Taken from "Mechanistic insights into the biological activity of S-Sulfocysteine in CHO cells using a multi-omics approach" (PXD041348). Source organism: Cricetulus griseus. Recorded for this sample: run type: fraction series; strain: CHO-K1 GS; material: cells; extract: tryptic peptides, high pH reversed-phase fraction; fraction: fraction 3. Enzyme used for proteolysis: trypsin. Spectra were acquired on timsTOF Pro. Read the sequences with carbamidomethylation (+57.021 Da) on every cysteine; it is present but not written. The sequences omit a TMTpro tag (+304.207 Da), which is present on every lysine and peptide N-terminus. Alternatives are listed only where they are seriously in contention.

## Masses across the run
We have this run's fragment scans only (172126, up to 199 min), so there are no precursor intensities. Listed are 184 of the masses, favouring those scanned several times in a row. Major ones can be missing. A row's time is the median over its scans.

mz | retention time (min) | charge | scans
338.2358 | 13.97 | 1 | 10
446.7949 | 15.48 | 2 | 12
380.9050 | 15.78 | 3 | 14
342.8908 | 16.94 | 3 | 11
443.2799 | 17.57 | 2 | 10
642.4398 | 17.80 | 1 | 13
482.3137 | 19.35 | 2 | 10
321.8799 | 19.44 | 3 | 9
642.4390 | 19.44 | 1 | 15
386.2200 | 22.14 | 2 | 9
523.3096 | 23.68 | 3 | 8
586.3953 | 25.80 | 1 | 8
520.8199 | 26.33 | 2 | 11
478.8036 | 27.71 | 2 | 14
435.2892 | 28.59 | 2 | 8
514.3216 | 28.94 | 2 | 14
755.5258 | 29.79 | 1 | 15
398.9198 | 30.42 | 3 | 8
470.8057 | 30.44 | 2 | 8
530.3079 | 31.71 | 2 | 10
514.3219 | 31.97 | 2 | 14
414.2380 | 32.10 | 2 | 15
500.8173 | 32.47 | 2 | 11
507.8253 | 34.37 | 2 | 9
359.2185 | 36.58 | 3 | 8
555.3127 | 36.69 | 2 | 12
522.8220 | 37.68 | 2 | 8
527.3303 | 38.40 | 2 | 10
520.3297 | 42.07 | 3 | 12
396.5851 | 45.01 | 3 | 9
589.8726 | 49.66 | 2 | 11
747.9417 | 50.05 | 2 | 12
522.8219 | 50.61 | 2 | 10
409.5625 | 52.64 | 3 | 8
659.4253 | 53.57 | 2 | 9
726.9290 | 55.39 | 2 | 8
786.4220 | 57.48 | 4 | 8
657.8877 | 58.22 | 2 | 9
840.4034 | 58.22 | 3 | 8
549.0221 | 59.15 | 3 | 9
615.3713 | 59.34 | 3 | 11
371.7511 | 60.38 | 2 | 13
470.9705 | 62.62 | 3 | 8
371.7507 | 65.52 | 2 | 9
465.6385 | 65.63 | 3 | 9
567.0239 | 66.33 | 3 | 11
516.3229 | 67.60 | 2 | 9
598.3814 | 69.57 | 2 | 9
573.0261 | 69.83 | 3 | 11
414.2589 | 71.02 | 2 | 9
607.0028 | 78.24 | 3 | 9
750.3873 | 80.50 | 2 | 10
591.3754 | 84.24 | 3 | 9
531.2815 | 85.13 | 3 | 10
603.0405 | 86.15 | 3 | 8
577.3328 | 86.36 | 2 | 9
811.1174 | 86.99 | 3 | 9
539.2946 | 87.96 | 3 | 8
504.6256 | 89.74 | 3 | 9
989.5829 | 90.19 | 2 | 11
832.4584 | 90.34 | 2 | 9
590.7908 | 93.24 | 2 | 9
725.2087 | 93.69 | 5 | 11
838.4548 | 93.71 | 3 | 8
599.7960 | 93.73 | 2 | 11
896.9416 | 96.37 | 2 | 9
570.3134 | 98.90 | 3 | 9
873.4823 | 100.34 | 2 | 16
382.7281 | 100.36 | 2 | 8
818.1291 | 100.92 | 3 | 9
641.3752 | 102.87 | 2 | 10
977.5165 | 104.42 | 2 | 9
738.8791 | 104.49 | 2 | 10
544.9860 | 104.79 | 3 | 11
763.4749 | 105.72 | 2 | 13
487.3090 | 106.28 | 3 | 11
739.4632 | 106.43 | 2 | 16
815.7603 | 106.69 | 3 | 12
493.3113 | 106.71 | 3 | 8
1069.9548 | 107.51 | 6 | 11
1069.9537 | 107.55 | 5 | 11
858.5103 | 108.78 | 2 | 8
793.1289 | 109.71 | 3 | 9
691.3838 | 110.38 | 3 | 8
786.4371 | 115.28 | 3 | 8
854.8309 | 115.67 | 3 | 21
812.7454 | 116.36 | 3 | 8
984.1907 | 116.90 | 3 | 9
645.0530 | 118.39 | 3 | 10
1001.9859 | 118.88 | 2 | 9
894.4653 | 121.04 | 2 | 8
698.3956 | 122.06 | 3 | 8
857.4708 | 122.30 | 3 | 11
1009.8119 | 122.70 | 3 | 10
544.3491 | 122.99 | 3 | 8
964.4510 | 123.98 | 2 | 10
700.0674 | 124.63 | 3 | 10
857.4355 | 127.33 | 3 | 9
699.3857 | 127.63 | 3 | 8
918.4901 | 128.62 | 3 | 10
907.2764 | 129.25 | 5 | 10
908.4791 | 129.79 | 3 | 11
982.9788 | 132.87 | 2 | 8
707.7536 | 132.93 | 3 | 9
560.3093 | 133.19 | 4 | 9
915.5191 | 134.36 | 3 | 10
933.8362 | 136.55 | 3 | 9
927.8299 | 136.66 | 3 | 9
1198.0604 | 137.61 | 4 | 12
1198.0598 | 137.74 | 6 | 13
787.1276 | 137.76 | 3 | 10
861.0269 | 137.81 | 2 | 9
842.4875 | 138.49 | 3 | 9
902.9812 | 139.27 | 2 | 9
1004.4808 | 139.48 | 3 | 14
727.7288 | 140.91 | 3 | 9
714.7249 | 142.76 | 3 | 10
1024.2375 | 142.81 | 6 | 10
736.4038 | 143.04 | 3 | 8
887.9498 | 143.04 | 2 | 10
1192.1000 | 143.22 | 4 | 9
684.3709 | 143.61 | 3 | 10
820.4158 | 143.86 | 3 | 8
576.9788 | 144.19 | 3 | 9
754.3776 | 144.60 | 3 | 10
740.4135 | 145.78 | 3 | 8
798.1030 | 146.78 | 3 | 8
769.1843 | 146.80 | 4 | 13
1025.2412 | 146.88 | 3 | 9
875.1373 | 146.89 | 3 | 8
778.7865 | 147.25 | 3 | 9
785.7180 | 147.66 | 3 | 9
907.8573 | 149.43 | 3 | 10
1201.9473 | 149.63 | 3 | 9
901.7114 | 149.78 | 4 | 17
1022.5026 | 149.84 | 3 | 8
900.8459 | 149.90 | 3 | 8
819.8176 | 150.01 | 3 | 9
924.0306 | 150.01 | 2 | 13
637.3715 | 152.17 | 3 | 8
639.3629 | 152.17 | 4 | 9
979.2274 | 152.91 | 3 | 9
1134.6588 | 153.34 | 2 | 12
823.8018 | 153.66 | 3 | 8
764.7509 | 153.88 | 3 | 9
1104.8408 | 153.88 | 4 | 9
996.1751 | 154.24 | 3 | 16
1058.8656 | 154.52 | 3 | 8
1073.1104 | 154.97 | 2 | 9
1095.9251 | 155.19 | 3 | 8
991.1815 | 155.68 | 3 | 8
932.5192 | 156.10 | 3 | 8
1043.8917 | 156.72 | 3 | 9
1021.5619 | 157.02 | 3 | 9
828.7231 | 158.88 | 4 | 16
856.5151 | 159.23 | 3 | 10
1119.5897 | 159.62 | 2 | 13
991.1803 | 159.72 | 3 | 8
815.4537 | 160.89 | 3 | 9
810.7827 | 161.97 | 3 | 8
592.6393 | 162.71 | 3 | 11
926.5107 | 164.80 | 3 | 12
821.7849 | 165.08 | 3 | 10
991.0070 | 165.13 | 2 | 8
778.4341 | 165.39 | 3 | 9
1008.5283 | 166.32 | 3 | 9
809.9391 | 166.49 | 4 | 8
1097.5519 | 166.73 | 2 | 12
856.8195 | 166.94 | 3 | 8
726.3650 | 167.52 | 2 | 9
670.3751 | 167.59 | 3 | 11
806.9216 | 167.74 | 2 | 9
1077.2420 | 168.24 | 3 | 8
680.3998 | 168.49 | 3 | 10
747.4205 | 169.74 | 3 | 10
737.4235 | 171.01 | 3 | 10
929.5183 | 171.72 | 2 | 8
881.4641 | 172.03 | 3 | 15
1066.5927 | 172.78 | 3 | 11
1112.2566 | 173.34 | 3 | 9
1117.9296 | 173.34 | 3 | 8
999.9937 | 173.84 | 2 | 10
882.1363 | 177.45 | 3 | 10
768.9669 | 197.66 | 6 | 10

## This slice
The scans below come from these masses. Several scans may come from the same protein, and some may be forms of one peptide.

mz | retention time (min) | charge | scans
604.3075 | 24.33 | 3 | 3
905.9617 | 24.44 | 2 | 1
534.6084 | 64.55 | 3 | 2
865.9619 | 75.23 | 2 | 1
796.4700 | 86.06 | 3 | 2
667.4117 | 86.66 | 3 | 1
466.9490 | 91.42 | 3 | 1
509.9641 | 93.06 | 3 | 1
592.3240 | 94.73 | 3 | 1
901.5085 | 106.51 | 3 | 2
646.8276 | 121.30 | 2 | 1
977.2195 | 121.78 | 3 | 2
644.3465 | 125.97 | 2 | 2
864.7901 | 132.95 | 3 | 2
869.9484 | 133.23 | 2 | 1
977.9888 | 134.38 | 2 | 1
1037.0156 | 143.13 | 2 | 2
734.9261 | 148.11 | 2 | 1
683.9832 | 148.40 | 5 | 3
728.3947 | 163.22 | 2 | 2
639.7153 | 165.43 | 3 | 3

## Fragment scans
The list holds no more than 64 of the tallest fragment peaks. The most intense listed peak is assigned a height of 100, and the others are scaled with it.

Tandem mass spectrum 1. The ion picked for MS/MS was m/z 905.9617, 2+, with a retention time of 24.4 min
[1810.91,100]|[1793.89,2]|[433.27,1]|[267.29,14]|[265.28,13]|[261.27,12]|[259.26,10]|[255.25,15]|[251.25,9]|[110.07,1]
Candidate peptides: {"QHYNCEHSK": "possible, 60%"}
Labelled peaks:
| m/z | ion |
|---|---|
| 110.07 | imm(H) |
| 433.27 | b_1 |
| 1810.91 | precursor |

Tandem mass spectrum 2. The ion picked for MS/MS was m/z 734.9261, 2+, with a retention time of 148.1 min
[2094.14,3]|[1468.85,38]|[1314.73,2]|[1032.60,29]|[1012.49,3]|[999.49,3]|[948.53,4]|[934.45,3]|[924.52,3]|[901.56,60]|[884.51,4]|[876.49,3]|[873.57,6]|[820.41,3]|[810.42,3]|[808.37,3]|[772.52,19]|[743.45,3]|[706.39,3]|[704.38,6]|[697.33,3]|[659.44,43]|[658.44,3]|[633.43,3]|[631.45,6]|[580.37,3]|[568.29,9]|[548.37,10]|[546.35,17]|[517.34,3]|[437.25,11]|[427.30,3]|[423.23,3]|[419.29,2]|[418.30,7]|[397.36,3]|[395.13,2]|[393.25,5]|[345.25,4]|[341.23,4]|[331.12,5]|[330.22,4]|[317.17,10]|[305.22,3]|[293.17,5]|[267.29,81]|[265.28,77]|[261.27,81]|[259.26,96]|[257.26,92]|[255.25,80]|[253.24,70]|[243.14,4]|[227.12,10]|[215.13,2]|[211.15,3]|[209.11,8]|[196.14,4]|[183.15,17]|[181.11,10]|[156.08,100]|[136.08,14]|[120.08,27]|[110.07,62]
Candidate peptides: {"LQILEMPLAH": "confident, 99%"}
Labelled peaks:
| m/z | ion |
|---|---|
| 110.07 | imm(H) |
| 156.08 | y_1 |
| 227.12 | y_2 |
| 418.30 | b_1 |
| 437.25 | y_4 |
| 546.35 | b_2 |
| 568.29 | y_5 |
| 631.45 | a_3 |
| 659.44 | b_3 |
| 697.33 | y_6 |
| 772.52 | b_4 |
| 810.42 | y_7 |
| 873.57 | a_5 |
| 901.56 | b_5 |
| 1032.60 | b_6 |
| 1468.85 | precursor |

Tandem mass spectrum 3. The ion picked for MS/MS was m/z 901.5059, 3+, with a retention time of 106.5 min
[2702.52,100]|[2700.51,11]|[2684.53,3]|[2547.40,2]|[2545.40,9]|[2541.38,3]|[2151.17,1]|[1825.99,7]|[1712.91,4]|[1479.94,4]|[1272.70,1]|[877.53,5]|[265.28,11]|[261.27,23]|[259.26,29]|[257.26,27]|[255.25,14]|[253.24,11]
Candidate peptides: {"EWASQTTDGKLPEVTK": "probable, 85%"}
Labelled peaks:
| m/z | ion |
|---|---|
| 877.53 | y_5 |
| 1479.94 | y_8 |
| 1712.91 | b_10 |
| 1825.99 | b_11 |
| 2151.17 | b_14 |
| 2702.52 | precursor |

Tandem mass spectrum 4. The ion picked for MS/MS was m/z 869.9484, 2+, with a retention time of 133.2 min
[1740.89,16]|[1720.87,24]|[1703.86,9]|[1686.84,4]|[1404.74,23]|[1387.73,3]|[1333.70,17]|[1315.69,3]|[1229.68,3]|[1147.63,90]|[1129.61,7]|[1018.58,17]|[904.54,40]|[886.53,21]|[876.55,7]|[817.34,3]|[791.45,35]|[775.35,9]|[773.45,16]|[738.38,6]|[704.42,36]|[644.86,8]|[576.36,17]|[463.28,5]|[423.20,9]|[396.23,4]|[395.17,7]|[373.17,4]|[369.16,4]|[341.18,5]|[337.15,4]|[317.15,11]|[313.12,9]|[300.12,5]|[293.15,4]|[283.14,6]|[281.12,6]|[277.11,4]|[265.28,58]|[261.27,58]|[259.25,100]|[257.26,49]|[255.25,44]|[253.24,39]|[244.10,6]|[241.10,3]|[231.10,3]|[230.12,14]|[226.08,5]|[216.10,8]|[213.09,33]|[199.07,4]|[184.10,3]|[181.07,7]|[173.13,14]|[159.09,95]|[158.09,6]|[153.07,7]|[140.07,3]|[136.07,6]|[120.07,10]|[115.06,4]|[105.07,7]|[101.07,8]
Candidate peptides: {"SALQSINEWASQT": "confident, 99%"}
Labelled peaks:
| m/z | ion |
|---|---|
| 159.09 | imm(W) |
| 317.15 | y_3-H2O |
| 463.28 | b_2 |
| 576.36 | b_3 |
| 704.42 | b_4 |
| 773.45 | b_5-H2O |
| 791.45 | b_5 |
| 817.34 | y_7-H2O |
| 876.55 | a_6 |
| 886.53 | b_6-H2O |
| 904.54 | b_6 |
| 1018.58 | b_7 |
| 1129.61 | b_8-H2O |
| 1147.63 | b_8 |
| 1315.69 | b_9-H2O |
| 1333.70 | b_9 |
| 1404.74 | b_10 |

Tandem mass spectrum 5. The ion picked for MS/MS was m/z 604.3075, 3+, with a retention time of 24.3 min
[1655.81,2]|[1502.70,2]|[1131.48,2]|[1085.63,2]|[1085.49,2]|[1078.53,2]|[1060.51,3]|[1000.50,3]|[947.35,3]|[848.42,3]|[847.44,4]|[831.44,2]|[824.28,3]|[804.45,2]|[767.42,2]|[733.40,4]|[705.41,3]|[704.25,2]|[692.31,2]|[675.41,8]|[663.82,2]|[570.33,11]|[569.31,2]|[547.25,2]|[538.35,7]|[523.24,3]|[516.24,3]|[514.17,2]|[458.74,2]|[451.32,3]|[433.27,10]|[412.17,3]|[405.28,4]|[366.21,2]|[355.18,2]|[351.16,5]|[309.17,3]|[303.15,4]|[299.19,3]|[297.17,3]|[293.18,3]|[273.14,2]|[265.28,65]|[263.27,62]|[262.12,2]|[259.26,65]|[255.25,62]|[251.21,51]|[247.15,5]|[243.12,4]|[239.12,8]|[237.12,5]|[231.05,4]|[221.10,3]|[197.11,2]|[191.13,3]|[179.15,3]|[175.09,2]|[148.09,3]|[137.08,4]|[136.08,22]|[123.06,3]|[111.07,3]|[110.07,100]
Candidate peptides: {"QHYNCEHSK": "confident, 99%"}
Labelled peaks:
| m/z | ion |
|---|---|
| 110.07 | imm(H) |
| 136.08 | imm(Y) |
| 405.28 | a_1 |
| 433.27 | b_1 |
| 451.32 | y_1 |
| 514.17 | int(CEHS) |
| 538.35 | y_2 |
| 570.33 | b_2 |
| 675.41 | y_3 |
| 705.41 | a_3 |
| 733.40 | b_3 |
| 804.45 | y_4 |
| 847.44 | b_4 |
| 1060.51 | y_6-H2O |
| 1078.53 | y_6 |

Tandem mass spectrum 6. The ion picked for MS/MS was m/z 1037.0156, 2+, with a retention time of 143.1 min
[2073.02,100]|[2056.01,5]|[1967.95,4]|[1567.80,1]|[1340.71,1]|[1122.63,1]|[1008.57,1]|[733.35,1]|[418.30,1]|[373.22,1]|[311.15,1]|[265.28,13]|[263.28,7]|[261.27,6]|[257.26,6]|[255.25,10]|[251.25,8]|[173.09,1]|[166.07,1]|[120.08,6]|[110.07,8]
Candidate peptides: {"LYGPSSVNFAEDFVHS": "probable, 85%"}
Labelled peaks:
| m/z | ion |
|---|---|
| 110.07 | imm(H) |
| 120.08 | imm(F) |
| 418.30 | b_1 |
| 1008.57 | b_7 |
| 1122.63 | b_8 |
| 1340.71 | b_10 |
| 1967.95 | b_15 |
| 2073.02 | precursor |

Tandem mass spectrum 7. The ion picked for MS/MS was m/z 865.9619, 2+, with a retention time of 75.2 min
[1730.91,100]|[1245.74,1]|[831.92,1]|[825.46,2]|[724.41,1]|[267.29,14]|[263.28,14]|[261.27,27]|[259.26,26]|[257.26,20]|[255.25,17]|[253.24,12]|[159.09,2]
Candidate peptides: {"EWASQTTDGK": "possible, 60%"}
Labelled peaks:
| m/z | ion |
|---|---|
| 159.09 | imm(W) |
| 724.41 | y_4 |
| 825.46 | y_5 |
| 1730.91 | precursor |

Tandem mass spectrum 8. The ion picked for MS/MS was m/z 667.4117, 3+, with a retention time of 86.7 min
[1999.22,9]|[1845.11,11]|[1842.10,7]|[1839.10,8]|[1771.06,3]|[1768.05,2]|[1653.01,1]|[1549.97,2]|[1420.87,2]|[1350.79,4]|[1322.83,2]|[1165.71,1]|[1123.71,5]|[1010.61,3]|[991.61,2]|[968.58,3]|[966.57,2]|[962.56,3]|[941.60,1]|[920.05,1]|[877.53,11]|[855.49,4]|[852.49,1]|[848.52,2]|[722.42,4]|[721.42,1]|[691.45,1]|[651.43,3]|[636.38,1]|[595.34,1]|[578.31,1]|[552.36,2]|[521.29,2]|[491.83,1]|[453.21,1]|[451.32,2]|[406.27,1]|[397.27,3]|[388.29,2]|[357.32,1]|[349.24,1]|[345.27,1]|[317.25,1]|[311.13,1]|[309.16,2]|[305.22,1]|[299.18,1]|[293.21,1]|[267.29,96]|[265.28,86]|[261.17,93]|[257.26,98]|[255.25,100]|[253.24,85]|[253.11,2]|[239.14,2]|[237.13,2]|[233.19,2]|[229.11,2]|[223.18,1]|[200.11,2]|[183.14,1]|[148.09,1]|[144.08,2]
Against scan 3, this peptide measures about 702.28 Da lighter. Shared peaks include that scan's y_5. Shifted by that mass: scan 3's b_10 to 1010.61 (b_4 here), b_11 to 1123.71 (b_5 here).
Candidate peptides: {"TDGKLPEVTK": "probable, 90%"}
Labelled peaks:
| m/z | ion |
|---|---|
| 305.22 | intact tag |
| 406.27 | b_1 |
| 451.32 | y_1 |
| 521.29 | b_2 |
| 552.36 | y_2 |
| 578.31 | b_3 |
| 651.43 | y_3 |
| 877.53 | y_5 |
| 1010.61 | b_4 |
| 1123.71 | b_5 |

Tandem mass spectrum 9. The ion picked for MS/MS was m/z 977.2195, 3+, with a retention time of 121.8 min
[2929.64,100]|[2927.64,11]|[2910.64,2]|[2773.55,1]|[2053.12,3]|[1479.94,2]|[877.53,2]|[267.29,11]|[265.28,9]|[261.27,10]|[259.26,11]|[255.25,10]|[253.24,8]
Against scan 3, the neutral mass is about 227.14 Da heavier. Shared peaks include scan 3's y_5 and y_8. Shifted by that mass: that scan's b_11 to 2053.12 (b_13 here).
Candidate peptides: {"INEWASQTTDGKLPEVTK": "possible, 60%"}
Labelled peaks:
| m/z | ion |
|---|---|
| 877.53 | y_5 |
| 1479.94 | y_8 |
| 2053.12 | b_13 |
| 2929.64 | precursor |

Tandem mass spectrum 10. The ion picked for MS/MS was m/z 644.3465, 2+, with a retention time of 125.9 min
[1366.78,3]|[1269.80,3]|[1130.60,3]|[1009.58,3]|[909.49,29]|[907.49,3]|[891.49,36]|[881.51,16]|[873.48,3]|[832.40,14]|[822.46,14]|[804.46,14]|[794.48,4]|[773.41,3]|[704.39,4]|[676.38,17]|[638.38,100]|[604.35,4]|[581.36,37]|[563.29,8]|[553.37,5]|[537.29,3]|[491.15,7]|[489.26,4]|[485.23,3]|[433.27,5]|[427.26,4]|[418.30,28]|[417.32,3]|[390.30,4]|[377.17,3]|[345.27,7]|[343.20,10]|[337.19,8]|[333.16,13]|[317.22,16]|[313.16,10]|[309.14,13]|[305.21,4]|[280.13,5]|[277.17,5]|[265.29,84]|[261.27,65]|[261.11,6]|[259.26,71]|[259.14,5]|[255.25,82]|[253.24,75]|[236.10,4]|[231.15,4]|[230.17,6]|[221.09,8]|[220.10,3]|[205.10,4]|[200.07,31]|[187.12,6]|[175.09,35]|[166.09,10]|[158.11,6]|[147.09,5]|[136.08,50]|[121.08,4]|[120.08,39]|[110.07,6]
Candidate peptides: {"LYGPSSVNF": "confident, 99%"}
Labelled peaks:
| m/z | ion |
|---|---|
| 120.08 | imm(F) |
| 136.08 | imm(Y) |
| 166.09 | y_1 |
| 280.13 | y_2 |
| 305.21 | intact tag |
| 390.30 | a_1 |
| 418.30 | b_1 |
| 485.23 | int(PSSVN) |
| 553.37 | a_2 |
| 581.36 | b_2 |
| 638.38 | b_3 |
| 804.46 | b_5-H2O |
| 822.46 | b_5 |
| 881.51 | a_6 |
| 891.49 | b_6-H2O |
| 909.49 | b_6 |

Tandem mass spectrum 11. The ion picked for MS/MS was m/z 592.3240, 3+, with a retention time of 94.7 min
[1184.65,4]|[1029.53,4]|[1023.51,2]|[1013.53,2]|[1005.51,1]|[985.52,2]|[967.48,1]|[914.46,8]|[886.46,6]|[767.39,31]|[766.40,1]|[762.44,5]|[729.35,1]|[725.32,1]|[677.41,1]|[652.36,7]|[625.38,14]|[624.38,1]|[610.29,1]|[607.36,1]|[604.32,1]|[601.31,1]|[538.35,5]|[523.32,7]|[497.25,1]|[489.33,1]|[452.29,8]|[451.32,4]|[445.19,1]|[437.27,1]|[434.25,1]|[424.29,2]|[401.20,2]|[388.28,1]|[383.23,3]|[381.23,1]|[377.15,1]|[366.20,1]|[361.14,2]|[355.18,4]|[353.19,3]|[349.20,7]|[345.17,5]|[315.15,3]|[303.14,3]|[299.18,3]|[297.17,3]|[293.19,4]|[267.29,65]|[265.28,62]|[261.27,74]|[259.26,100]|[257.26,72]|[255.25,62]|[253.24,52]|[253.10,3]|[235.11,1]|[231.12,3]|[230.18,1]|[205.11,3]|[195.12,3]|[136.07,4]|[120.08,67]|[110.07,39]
Candidate peptides: {"FAEDFVHSSK": "confident, 99%"}
Labelled peaks:
| m/z | ion |
|---|---|
| 110.07 | imm(H) |
| 120.08 | imm(F) |
| 424.29 | a_1 |
| 451.32 | y_1 |
| 523.32 | b_2 |
| 538.35 | y_2 |
| 625.38 | y_3 |
| 652.36 | b_3 |
| 762.44 | y_4 |
| 767.39 | b_4 |
| 886.46 | a_5 |
| 914.46 | b_5 |
| 1013.53 | b_6 |

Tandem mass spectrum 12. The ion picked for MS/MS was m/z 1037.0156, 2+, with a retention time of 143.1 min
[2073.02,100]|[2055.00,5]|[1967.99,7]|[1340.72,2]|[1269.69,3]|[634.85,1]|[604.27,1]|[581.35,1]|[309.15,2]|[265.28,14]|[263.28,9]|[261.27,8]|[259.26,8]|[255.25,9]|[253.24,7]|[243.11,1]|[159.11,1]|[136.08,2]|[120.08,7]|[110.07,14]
Candidate peptides: {"LYGPSSVNFAEDFVHS": "probable, 90%"}
Labelled peaks:
| m/z | ion |
|---|---|
| 110.07 | imm(H) |
| 120.08 | imm(F) |
| 136.08 | imm(Y) |
| 243.11 | y_2 |
| 581.35 | b_2 |
| 604.27 | y_5 |
| 1269.69 | b_9 |
| 1340.72 | b_10 |
| 1967.99 | b_15 |
| 2073.02 | precursor |

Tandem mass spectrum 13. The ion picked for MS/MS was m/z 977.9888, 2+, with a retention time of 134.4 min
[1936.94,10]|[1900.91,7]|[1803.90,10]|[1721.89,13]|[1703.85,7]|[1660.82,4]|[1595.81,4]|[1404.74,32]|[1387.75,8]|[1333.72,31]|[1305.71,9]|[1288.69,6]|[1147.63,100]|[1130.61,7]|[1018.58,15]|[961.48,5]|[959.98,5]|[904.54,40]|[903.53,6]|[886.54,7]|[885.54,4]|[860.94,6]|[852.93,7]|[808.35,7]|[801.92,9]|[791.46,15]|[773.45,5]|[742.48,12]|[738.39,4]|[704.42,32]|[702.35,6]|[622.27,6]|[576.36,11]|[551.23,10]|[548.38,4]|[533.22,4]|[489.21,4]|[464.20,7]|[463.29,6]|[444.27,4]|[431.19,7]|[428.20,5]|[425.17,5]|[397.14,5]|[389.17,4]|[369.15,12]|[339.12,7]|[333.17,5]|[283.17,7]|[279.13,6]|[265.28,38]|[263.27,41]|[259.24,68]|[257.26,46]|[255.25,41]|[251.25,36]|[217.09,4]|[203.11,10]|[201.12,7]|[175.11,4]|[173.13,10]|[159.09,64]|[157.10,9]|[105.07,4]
Compared with scan 4, the neutral mass is about 216.08 Da heavier. The peaks in common include that scan's b_3, b_4, b_5, b_6, b_7, b_8, b_9 and b_10.
Candidate peptides: {"SALQSINEWASQTTD": "confident, 99%"}
Labelled peaks:
| m/z | ion |
|---|---|
| 159.09 | imm(W) |
| 463.29 | b_2 |
| 464.20 | y_4 |
| 533.22 | y_5-H2O |
| 548.38 | a_3 |
| 551.23 | y_5 |
| 576.36 | b_3 |
| 622.27 | y_6 |
| 704.42 | b_4 |
| 773.45 | b_5-H2O |
| 791.46 | b_5 |
| 808.35 | y_7 |
| 886.54 | b_6-H2O |
| 904.54 | b_6 |
| 1018.58 | b_7 |
| 1130.61 | b_8-NH3 |
| 1147.63 | b_8 |
| 1305.71 | a_9 |
| 1333.72 | b_9 |
| 1404.74 | b_10 |
| 1703.85 | b_13-NH3 |
| 1803.90 | b_14-H2O |

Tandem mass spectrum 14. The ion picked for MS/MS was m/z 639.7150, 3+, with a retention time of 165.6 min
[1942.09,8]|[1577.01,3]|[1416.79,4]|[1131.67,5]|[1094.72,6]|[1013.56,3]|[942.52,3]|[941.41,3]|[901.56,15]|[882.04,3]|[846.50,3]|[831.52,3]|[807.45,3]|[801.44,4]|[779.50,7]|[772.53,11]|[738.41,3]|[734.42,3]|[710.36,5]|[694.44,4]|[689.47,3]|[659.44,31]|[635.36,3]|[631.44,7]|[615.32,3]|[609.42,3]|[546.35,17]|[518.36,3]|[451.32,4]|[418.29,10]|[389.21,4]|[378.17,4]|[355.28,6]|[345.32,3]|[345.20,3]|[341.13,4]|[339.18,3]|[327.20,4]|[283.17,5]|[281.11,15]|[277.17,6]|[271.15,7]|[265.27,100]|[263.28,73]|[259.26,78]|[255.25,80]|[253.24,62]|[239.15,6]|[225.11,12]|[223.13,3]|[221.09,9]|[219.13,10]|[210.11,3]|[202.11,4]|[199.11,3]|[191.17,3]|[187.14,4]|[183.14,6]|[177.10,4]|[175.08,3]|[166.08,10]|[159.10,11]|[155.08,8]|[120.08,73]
Compared with scan 2, the neutral mass is about 448.29 Da heavier. Shared peaks include scan 2's b_1, b_2, b_3, b_4 and b_5.
Candidate peptides: {"LQILEM[Oxidation]PLAHK": "probable, 90%"}
Labelled peaks:
| m/z | ion |
|---|---|
| 418.29 | b_1 |
| 451.32 | y_1 |
| 518.36 | a_2 |
| 546.35 | b_2 |
| 631.44 | a_3 |
| 659.44 | b_3 |
| 772.53 | b_4 |
| 901.56 | b_5 |

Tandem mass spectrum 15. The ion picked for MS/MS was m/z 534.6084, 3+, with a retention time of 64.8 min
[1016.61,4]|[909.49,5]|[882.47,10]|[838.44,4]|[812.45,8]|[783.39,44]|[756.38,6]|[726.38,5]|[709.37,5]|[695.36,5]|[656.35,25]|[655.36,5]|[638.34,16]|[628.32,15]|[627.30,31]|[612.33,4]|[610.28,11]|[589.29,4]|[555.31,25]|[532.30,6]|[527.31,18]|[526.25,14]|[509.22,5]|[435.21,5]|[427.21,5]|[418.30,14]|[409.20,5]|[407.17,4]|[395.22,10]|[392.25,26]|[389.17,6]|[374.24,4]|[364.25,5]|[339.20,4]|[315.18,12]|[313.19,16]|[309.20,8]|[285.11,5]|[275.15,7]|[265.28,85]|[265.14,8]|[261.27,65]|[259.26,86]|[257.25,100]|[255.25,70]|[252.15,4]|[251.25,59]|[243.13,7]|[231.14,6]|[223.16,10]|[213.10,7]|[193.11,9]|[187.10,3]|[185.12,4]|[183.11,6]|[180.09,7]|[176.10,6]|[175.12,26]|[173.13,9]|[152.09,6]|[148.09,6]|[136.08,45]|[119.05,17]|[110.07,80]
Candidate peptides: {"SYTVGVTMM[Oxidation]HR": "possible, 50%", "SYTVGVTM[Oxidation]MHR": "possible, 45%"}
Localization is not certain.
Labelled peaks (best match):
| m/z | ion |
|---|---|
| 110.07 | imm(H) |
| 136.08 | imm(Y) |
| 175.12 | y_1 |
| 364.25 | a_1 |
| 392.25 | b_1 |
| 395.22 | y_3-CH4SO |
| 527.31 | a_2 |
| 555.31 | b_2 |
| 627.30 | y_5-CH4SO |
| 638.34 | b_3-H2O |
| 656.35 | b_3 |
| 783.39 | y_7-CH4SO |
| 812.45 | b_5 |

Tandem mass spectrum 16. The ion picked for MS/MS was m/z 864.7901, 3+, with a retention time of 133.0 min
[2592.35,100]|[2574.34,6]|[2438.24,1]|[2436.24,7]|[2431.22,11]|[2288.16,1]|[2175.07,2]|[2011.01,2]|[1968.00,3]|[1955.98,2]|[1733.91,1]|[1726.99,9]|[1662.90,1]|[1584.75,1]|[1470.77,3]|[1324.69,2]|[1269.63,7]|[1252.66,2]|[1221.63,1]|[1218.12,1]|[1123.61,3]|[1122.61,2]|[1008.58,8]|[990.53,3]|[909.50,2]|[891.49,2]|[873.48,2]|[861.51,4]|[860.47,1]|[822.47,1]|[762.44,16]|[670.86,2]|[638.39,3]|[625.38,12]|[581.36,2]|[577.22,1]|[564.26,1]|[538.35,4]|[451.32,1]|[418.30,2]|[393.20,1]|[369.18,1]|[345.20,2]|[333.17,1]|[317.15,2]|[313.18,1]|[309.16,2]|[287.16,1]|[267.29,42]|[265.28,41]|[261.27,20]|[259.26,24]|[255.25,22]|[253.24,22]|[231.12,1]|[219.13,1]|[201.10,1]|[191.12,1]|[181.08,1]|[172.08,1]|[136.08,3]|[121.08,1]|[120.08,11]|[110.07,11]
Against scan 6, this peptide measures about 519.33 Da heavier. The peaks in common include scan 6's b_1, b_7 and b_8.
Candidate peptides: {"LYGPSSVNFAEDFVHSSK": "confident, 99%"}
Labelled peaks:
| m/z | ion |
|---|---|
| 110.07 | imm(H) |
| 120.08 | imm(F) |
| 136.08 | imm(Y) |
| 418.30 | b_1 |
| 451.32 | y_1 |
| 538.35 | y_2 |
| 581.36 | b_2 |
| 625.38 | y_3 |
| 638.39 | b_3 |
| 762.44 | y_4 |
| 822.47 | b_5 |
| 861.51 | y_5 |
| 891.49 | b_6-H2O |
| 909.50 | b_6 |
| 1008.58 | b_7 |
| 1122.61 | b_8 |
| 1123.61 | y_7 |
| 1252.66 | y_8 |
| 1470.77 | y_10 |
| 1968.00 | b_15 |
| 2175.07 | y_17 |
| 2592.35 | precursor |

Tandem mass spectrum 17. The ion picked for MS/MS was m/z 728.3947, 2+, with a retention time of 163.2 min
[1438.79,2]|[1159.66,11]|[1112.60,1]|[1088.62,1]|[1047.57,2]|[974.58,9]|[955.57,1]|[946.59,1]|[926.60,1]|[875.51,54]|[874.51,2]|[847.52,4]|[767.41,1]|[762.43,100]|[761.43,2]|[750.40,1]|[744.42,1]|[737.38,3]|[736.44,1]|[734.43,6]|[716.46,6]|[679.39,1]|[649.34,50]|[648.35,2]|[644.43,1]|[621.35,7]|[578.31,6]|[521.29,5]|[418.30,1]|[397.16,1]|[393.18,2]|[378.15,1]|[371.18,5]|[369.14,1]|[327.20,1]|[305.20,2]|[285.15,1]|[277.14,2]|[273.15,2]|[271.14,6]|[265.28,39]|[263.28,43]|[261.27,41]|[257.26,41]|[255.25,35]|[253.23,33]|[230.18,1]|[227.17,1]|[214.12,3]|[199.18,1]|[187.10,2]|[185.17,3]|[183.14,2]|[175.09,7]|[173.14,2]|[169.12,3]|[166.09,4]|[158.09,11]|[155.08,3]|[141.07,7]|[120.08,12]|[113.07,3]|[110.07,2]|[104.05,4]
Candidate peptides: {"TDGALLVNAMF": "confident, 99%"}
Labelled peaks:
| m/z | ion |
|---|---|
| 104.05 | imm(M) |
| 120.08 | imm(F) |
| 166.09 | y_1 |
| 199.18 | int(LL-CO) |
| 214.12 | int(VN) |
| 227.17 | int(LL) |
| 285.15 | int(VNA) |
| 521.29 | b_2 |
| 578.31 | b_3 |
| 621.35 | a_4 |
| 649.34 | b_4 |
| 734.43 | a_5 |
| 744.42 | b_5-H2O |
| 762.43 | b_5 |
| 847.52 | a_6 |
| 875.51 | b_6 |
| 946.59 | a_7 |
| 974.58 | b_7 |
| 1088.62 | b_8 |
| 1159.66 | b_9 |

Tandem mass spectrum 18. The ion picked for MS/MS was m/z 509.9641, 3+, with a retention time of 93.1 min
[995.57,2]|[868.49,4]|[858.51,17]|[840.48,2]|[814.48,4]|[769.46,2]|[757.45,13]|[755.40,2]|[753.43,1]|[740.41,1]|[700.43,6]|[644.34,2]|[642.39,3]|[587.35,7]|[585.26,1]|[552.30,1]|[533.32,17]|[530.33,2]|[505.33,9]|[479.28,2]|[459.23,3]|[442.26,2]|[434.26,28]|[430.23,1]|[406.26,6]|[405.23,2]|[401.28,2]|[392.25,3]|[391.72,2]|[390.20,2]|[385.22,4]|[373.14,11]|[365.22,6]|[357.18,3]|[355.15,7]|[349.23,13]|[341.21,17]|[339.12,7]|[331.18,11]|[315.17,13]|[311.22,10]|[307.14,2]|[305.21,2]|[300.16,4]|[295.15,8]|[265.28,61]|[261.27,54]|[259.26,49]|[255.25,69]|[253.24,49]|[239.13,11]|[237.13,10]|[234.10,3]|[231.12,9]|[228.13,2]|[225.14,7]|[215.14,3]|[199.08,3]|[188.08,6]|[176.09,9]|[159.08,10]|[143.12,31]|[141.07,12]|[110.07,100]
Candidate peptides: {"EVHTGLGELLR": "confident, 99%"}
Labelled peaks:
| m/z | ion |
|---|---|
| 110.07 | imm(H) |
| 300.16 | int(LGE) |
| 305.21 | intact tag |
| 401.28 | y_3 |
| 406.26 | a_1 |
| 434.26 | b_1 |
| 505.33 | a_2 |
| 530.33 | y_4 |
| 533.32 | b_2 |
| 587.35 | y_5 |
| 642.39 | a_3 |
| 700.43 | y_6 |
| 753.43 | b_4-H2O |
| 757.45 | y_7 |
| 840.48 | y_8-H2O |
| 858.51 | y_8 |
| 995.57 | y_9 |

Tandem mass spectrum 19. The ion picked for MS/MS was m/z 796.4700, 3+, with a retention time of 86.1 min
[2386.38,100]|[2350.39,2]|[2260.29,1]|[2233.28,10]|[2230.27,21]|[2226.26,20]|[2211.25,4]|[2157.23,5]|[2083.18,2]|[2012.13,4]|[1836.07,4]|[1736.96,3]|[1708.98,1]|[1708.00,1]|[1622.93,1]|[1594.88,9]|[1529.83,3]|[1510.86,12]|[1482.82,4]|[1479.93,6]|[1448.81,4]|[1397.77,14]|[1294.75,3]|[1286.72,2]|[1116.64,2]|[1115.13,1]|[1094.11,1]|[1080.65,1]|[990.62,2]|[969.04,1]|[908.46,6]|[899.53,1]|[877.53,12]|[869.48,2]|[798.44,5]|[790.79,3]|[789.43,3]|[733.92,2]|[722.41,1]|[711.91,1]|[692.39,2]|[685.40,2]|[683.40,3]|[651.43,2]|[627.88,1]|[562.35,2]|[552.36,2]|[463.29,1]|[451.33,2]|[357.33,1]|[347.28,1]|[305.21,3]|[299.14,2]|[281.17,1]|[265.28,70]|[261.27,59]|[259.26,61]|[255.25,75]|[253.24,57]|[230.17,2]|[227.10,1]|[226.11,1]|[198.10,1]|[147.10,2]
Relative to scan 3, this peptide measures about 315.11 Da lighter. Shared peaks include scan 3's y_5 and y_8. Moved by the same mass: scan 3's b_10 to 1397.77 (b_8 here), b_11 to 1510.86 (b_9 here).
Candidate peptides: {"ASQTTDGKLPEVTK": "probable, 90%"}
Labelled peaks:
| m/z | ion |
|---|---|
| 305.21 | intact tag |
| 451.33 | y_1 |
| 463.29 | b_2 |
| 552.36 | y_2 |
| 651.43 | y_3 |
| 692.39 | b_4 |
| 790.79 | precursor-NH3^3+ |
| 877.53 | y_5 |
| 908.46 | b_6 |
| 969.04 | b_13^2+ |
| 990.62 | y_6 |
| 1397.77 | b_8 |
| 1479.93 | y_8 |
| 1510.86 | b_9 |
| 1736.96 | b_11 |
| 2012.13 | y_13 |

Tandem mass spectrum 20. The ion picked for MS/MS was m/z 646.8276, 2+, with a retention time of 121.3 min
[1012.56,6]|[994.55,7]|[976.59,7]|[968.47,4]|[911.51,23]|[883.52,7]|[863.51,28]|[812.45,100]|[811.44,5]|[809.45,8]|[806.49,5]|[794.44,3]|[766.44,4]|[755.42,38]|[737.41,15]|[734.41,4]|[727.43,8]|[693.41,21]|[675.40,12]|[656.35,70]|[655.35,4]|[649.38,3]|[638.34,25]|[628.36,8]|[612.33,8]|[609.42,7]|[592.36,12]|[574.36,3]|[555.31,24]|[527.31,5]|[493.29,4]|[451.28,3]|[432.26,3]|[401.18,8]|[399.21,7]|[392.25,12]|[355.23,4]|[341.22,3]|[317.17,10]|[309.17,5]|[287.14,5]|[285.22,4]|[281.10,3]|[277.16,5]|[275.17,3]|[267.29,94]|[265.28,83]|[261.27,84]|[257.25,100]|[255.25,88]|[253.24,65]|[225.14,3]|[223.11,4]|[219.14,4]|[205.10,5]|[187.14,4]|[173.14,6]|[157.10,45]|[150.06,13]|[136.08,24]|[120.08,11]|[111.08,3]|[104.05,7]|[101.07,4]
Candidate peptides: {"SYTVGVTMM": "confident, 99%"}
Labelled peaks:
| m/z | ion |
|---|---|
| 104.05 | imm(M) |
| 136.08 | imm(Y) |
| 150.06 | y_1 |
| 281.10 | y_2 |
| 392.25 | b_1 |
| 527.31 | a_2 |
| 555.31 | b_2 |
| 628.36 | a_3 |
| 638.34 | b_3-H2O |
| 656.35 | b_3 |
| 727.43 | a_4 |
| 737.41 | b_4-H2O |
| 755.42 | b_4 |
| 794.44 | b_5-H2O |
| 812.45 | b_5 |
| 883.52 | a_6 |
| 911.51 | b_6 |
| 994.55 | b_7-H2O |
| 1012.56 | b_7 |

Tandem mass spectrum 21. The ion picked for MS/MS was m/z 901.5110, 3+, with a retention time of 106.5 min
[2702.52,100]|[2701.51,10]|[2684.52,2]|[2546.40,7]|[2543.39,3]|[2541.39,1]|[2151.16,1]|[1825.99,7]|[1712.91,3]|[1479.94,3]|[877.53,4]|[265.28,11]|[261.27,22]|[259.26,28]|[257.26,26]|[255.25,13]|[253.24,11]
Same precursor as scan 3 and at about the same time. The peaks in common include that scan's b_10, b_11, b_14, y_5 and y_8.
Candidate peptides: {"EWASQTTDGKLPEVTK": "probable, 90%"}
Labelled peaks:
| m/z | ion |
|---|---|
| 877.53 | y_5 |
| 1479.94 | y_8 |
| 1712.91 | b_10 |
| 1825.99 | b_11 |
| 2151.16 | b_14 |
| 2702.52 | precursor |

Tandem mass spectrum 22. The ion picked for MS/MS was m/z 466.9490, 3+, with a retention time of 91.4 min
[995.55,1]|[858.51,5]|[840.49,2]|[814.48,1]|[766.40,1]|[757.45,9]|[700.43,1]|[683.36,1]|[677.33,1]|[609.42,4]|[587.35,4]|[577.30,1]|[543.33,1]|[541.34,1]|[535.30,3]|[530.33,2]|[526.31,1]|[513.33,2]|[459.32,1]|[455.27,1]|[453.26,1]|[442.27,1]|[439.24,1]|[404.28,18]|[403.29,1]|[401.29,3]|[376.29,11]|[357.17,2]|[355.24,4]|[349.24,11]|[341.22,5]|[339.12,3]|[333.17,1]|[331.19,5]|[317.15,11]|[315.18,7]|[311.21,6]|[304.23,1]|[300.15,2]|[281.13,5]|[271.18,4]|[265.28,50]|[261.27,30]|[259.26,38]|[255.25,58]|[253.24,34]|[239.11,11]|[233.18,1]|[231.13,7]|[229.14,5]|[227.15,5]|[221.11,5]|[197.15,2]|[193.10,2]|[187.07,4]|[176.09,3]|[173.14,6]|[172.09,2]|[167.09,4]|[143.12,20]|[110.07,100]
Compared with scan 18, the neutral mass is about 129.05 Da lighter. Recurring here: that scan's y_3, y_4, y_5, y_6, y_7, y_8 and y_9. Moved by the same mass: scan 18's b_2 to 404.28 (b_1 here).
Candidate peptides: {"VHTGLGELLR": "probable, 90%"}
Labelled peaks:
| m/z | ion |
|---|---|
| 110.07 | imm(H) |
| 271.18 | y_2-NH3 |
| 300.15 | int(LGE) |
| 376.29 | a_1 |
| 401.29 | y_3 |
| 404.28 | b_1 |
| 530.33 | y_4 |
| 541.34 | b_2 |
| 587.35 | y_5 |
| 700.43 | y_6 |
| 757.45 | y_7 |
| 840.49 | y_8-H2O |
| 858.51 | y_8 |
| 995.55 | y_9 |

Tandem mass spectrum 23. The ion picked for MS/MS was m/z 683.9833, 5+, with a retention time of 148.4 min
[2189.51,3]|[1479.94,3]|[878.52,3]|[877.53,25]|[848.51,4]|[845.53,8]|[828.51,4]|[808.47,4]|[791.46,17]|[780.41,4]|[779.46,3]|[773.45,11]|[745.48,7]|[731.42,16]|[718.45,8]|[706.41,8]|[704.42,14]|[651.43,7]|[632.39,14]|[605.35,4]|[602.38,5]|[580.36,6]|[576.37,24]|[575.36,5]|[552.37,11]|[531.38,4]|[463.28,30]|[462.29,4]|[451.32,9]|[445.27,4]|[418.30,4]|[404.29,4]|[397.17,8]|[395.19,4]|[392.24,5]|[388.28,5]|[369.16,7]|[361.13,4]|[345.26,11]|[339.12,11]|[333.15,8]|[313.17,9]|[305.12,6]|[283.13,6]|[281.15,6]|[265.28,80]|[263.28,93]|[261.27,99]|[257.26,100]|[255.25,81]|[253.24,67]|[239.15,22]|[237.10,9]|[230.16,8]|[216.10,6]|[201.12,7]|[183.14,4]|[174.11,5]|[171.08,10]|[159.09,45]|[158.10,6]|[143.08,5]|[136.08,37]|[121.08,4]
Compared with scan 19, the neutral mass is about 1028.49 Da heavier. Shared peaks include that scan's y_1, y_2, y_3, y_5 and y_8.
Candidate peptides: {"SALQSINEWASQTTDGKLPEVTK": "confident, 99%"}
Labelled peaks:
| m/z | ion |
|---|---|
| 159.09 | imm(W) |
| 392.24 | b_1 |
| 445.27 | b_2-H2O |
| 451.32 | y_1 |
| 463.28 | b_2 |
| 552.37 | y_2 |
| 576.37 | b_3 |
| 651.43 | y_3 |
| 704.42 | b_4 |
| 773.45 | b_5-H2O |
| 791.46 | b_5 |
| 848.51 | y_10^2+ |
| 877.53 | y_5 |
| 1479.94 | y_8 |

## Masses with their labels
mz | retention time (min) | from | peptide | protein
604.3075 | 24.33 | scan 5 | QHYNCEHSK | Serpin H1 (G3IDD4)
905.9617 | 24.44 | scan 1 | QHYNCEHSK (uncertain) | Serpin H1 (G3IDD4), if the peptide is right
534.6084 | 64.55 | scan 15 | SYTVGVTMM[Oxidation]HR (site uncertain) | Serpin H1 (G3IDD4)
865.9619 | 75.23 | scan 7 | EWASQTTDGK (uncertain) | Serpin H1 (G3IDD4), if the peptide is right
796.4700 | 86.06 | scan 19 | ASQTTDGKLPEVTK | Serpin H1 (G3IDD4)
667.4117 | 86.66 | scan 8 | TDGKLPEVTK | Serpin H1 (G3IDD4)
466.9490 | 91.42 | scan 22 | VHTGLGELLR | Serpin H1 (G3IDD4)
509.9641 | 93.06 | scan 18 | EVHTGLGELLR | Serpin H1 (G3IDD4)
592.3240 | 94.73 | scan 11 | FAEDFVHSSK | Serpin H1 (G3IDD4)
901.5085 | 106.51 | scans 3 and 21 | EWASQTTDGKLPEVTK | Serpin H1 (G3IDD4)
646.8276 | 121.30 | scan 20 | SYTVGVTMM | Serpin H1 (G3IDD4)
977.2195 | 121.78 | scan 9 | INEWASQTTDGKLPEVTK (uncertain) | Serpin H1 (G3IDD4), if the peptide is right
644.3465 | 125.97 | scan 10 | LYGPSSVNF | Serpin H1 (G3IDD4)
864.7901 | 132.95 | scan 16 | LYGPSSVNFAEDFVHSSK | Serpin H1 (G3IDD4)
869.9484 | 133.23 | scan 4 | SALQSINEWASQT | Serpin H1 (G3IDD4)
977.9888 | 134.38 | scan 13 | SALQSINEWASQTTD | Serpin H1 (G3IDD4)
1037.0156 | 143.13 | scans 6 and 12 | LYGPSSVNFAEDFVHS | Serpin H1 (G3IDD4)
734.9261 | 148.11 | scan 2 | LQILEMPLAH | Serpin H1 (G3IDD4)
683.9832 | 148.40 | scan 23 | SALQSINEWASQTTDGKLPEVTK | Serpin H1 (G3IDD4)
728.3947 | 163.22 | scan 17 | TDGALLVNAMF | Serpin H1 (G3IDD4)
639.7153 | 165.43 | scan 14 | LQILEM[Oxidation]PLAHK | Serpin H1 (G3IDD4)

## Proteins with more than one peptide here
- Scans 2, 3, 4, 5, 6, 8, 10, 11, 12, 13, 14, 15, 16, 17, 18, 19, 20, 21, 22 and 23: 18 peptides of Serpin H1 (I79_021710, G3IDD4). These scans cover residues 105-115, 133-159, 167-189, 194-204, 228-238 and 252-262 of its 417 residues. Scans 1, 7 and 9 may belong here too.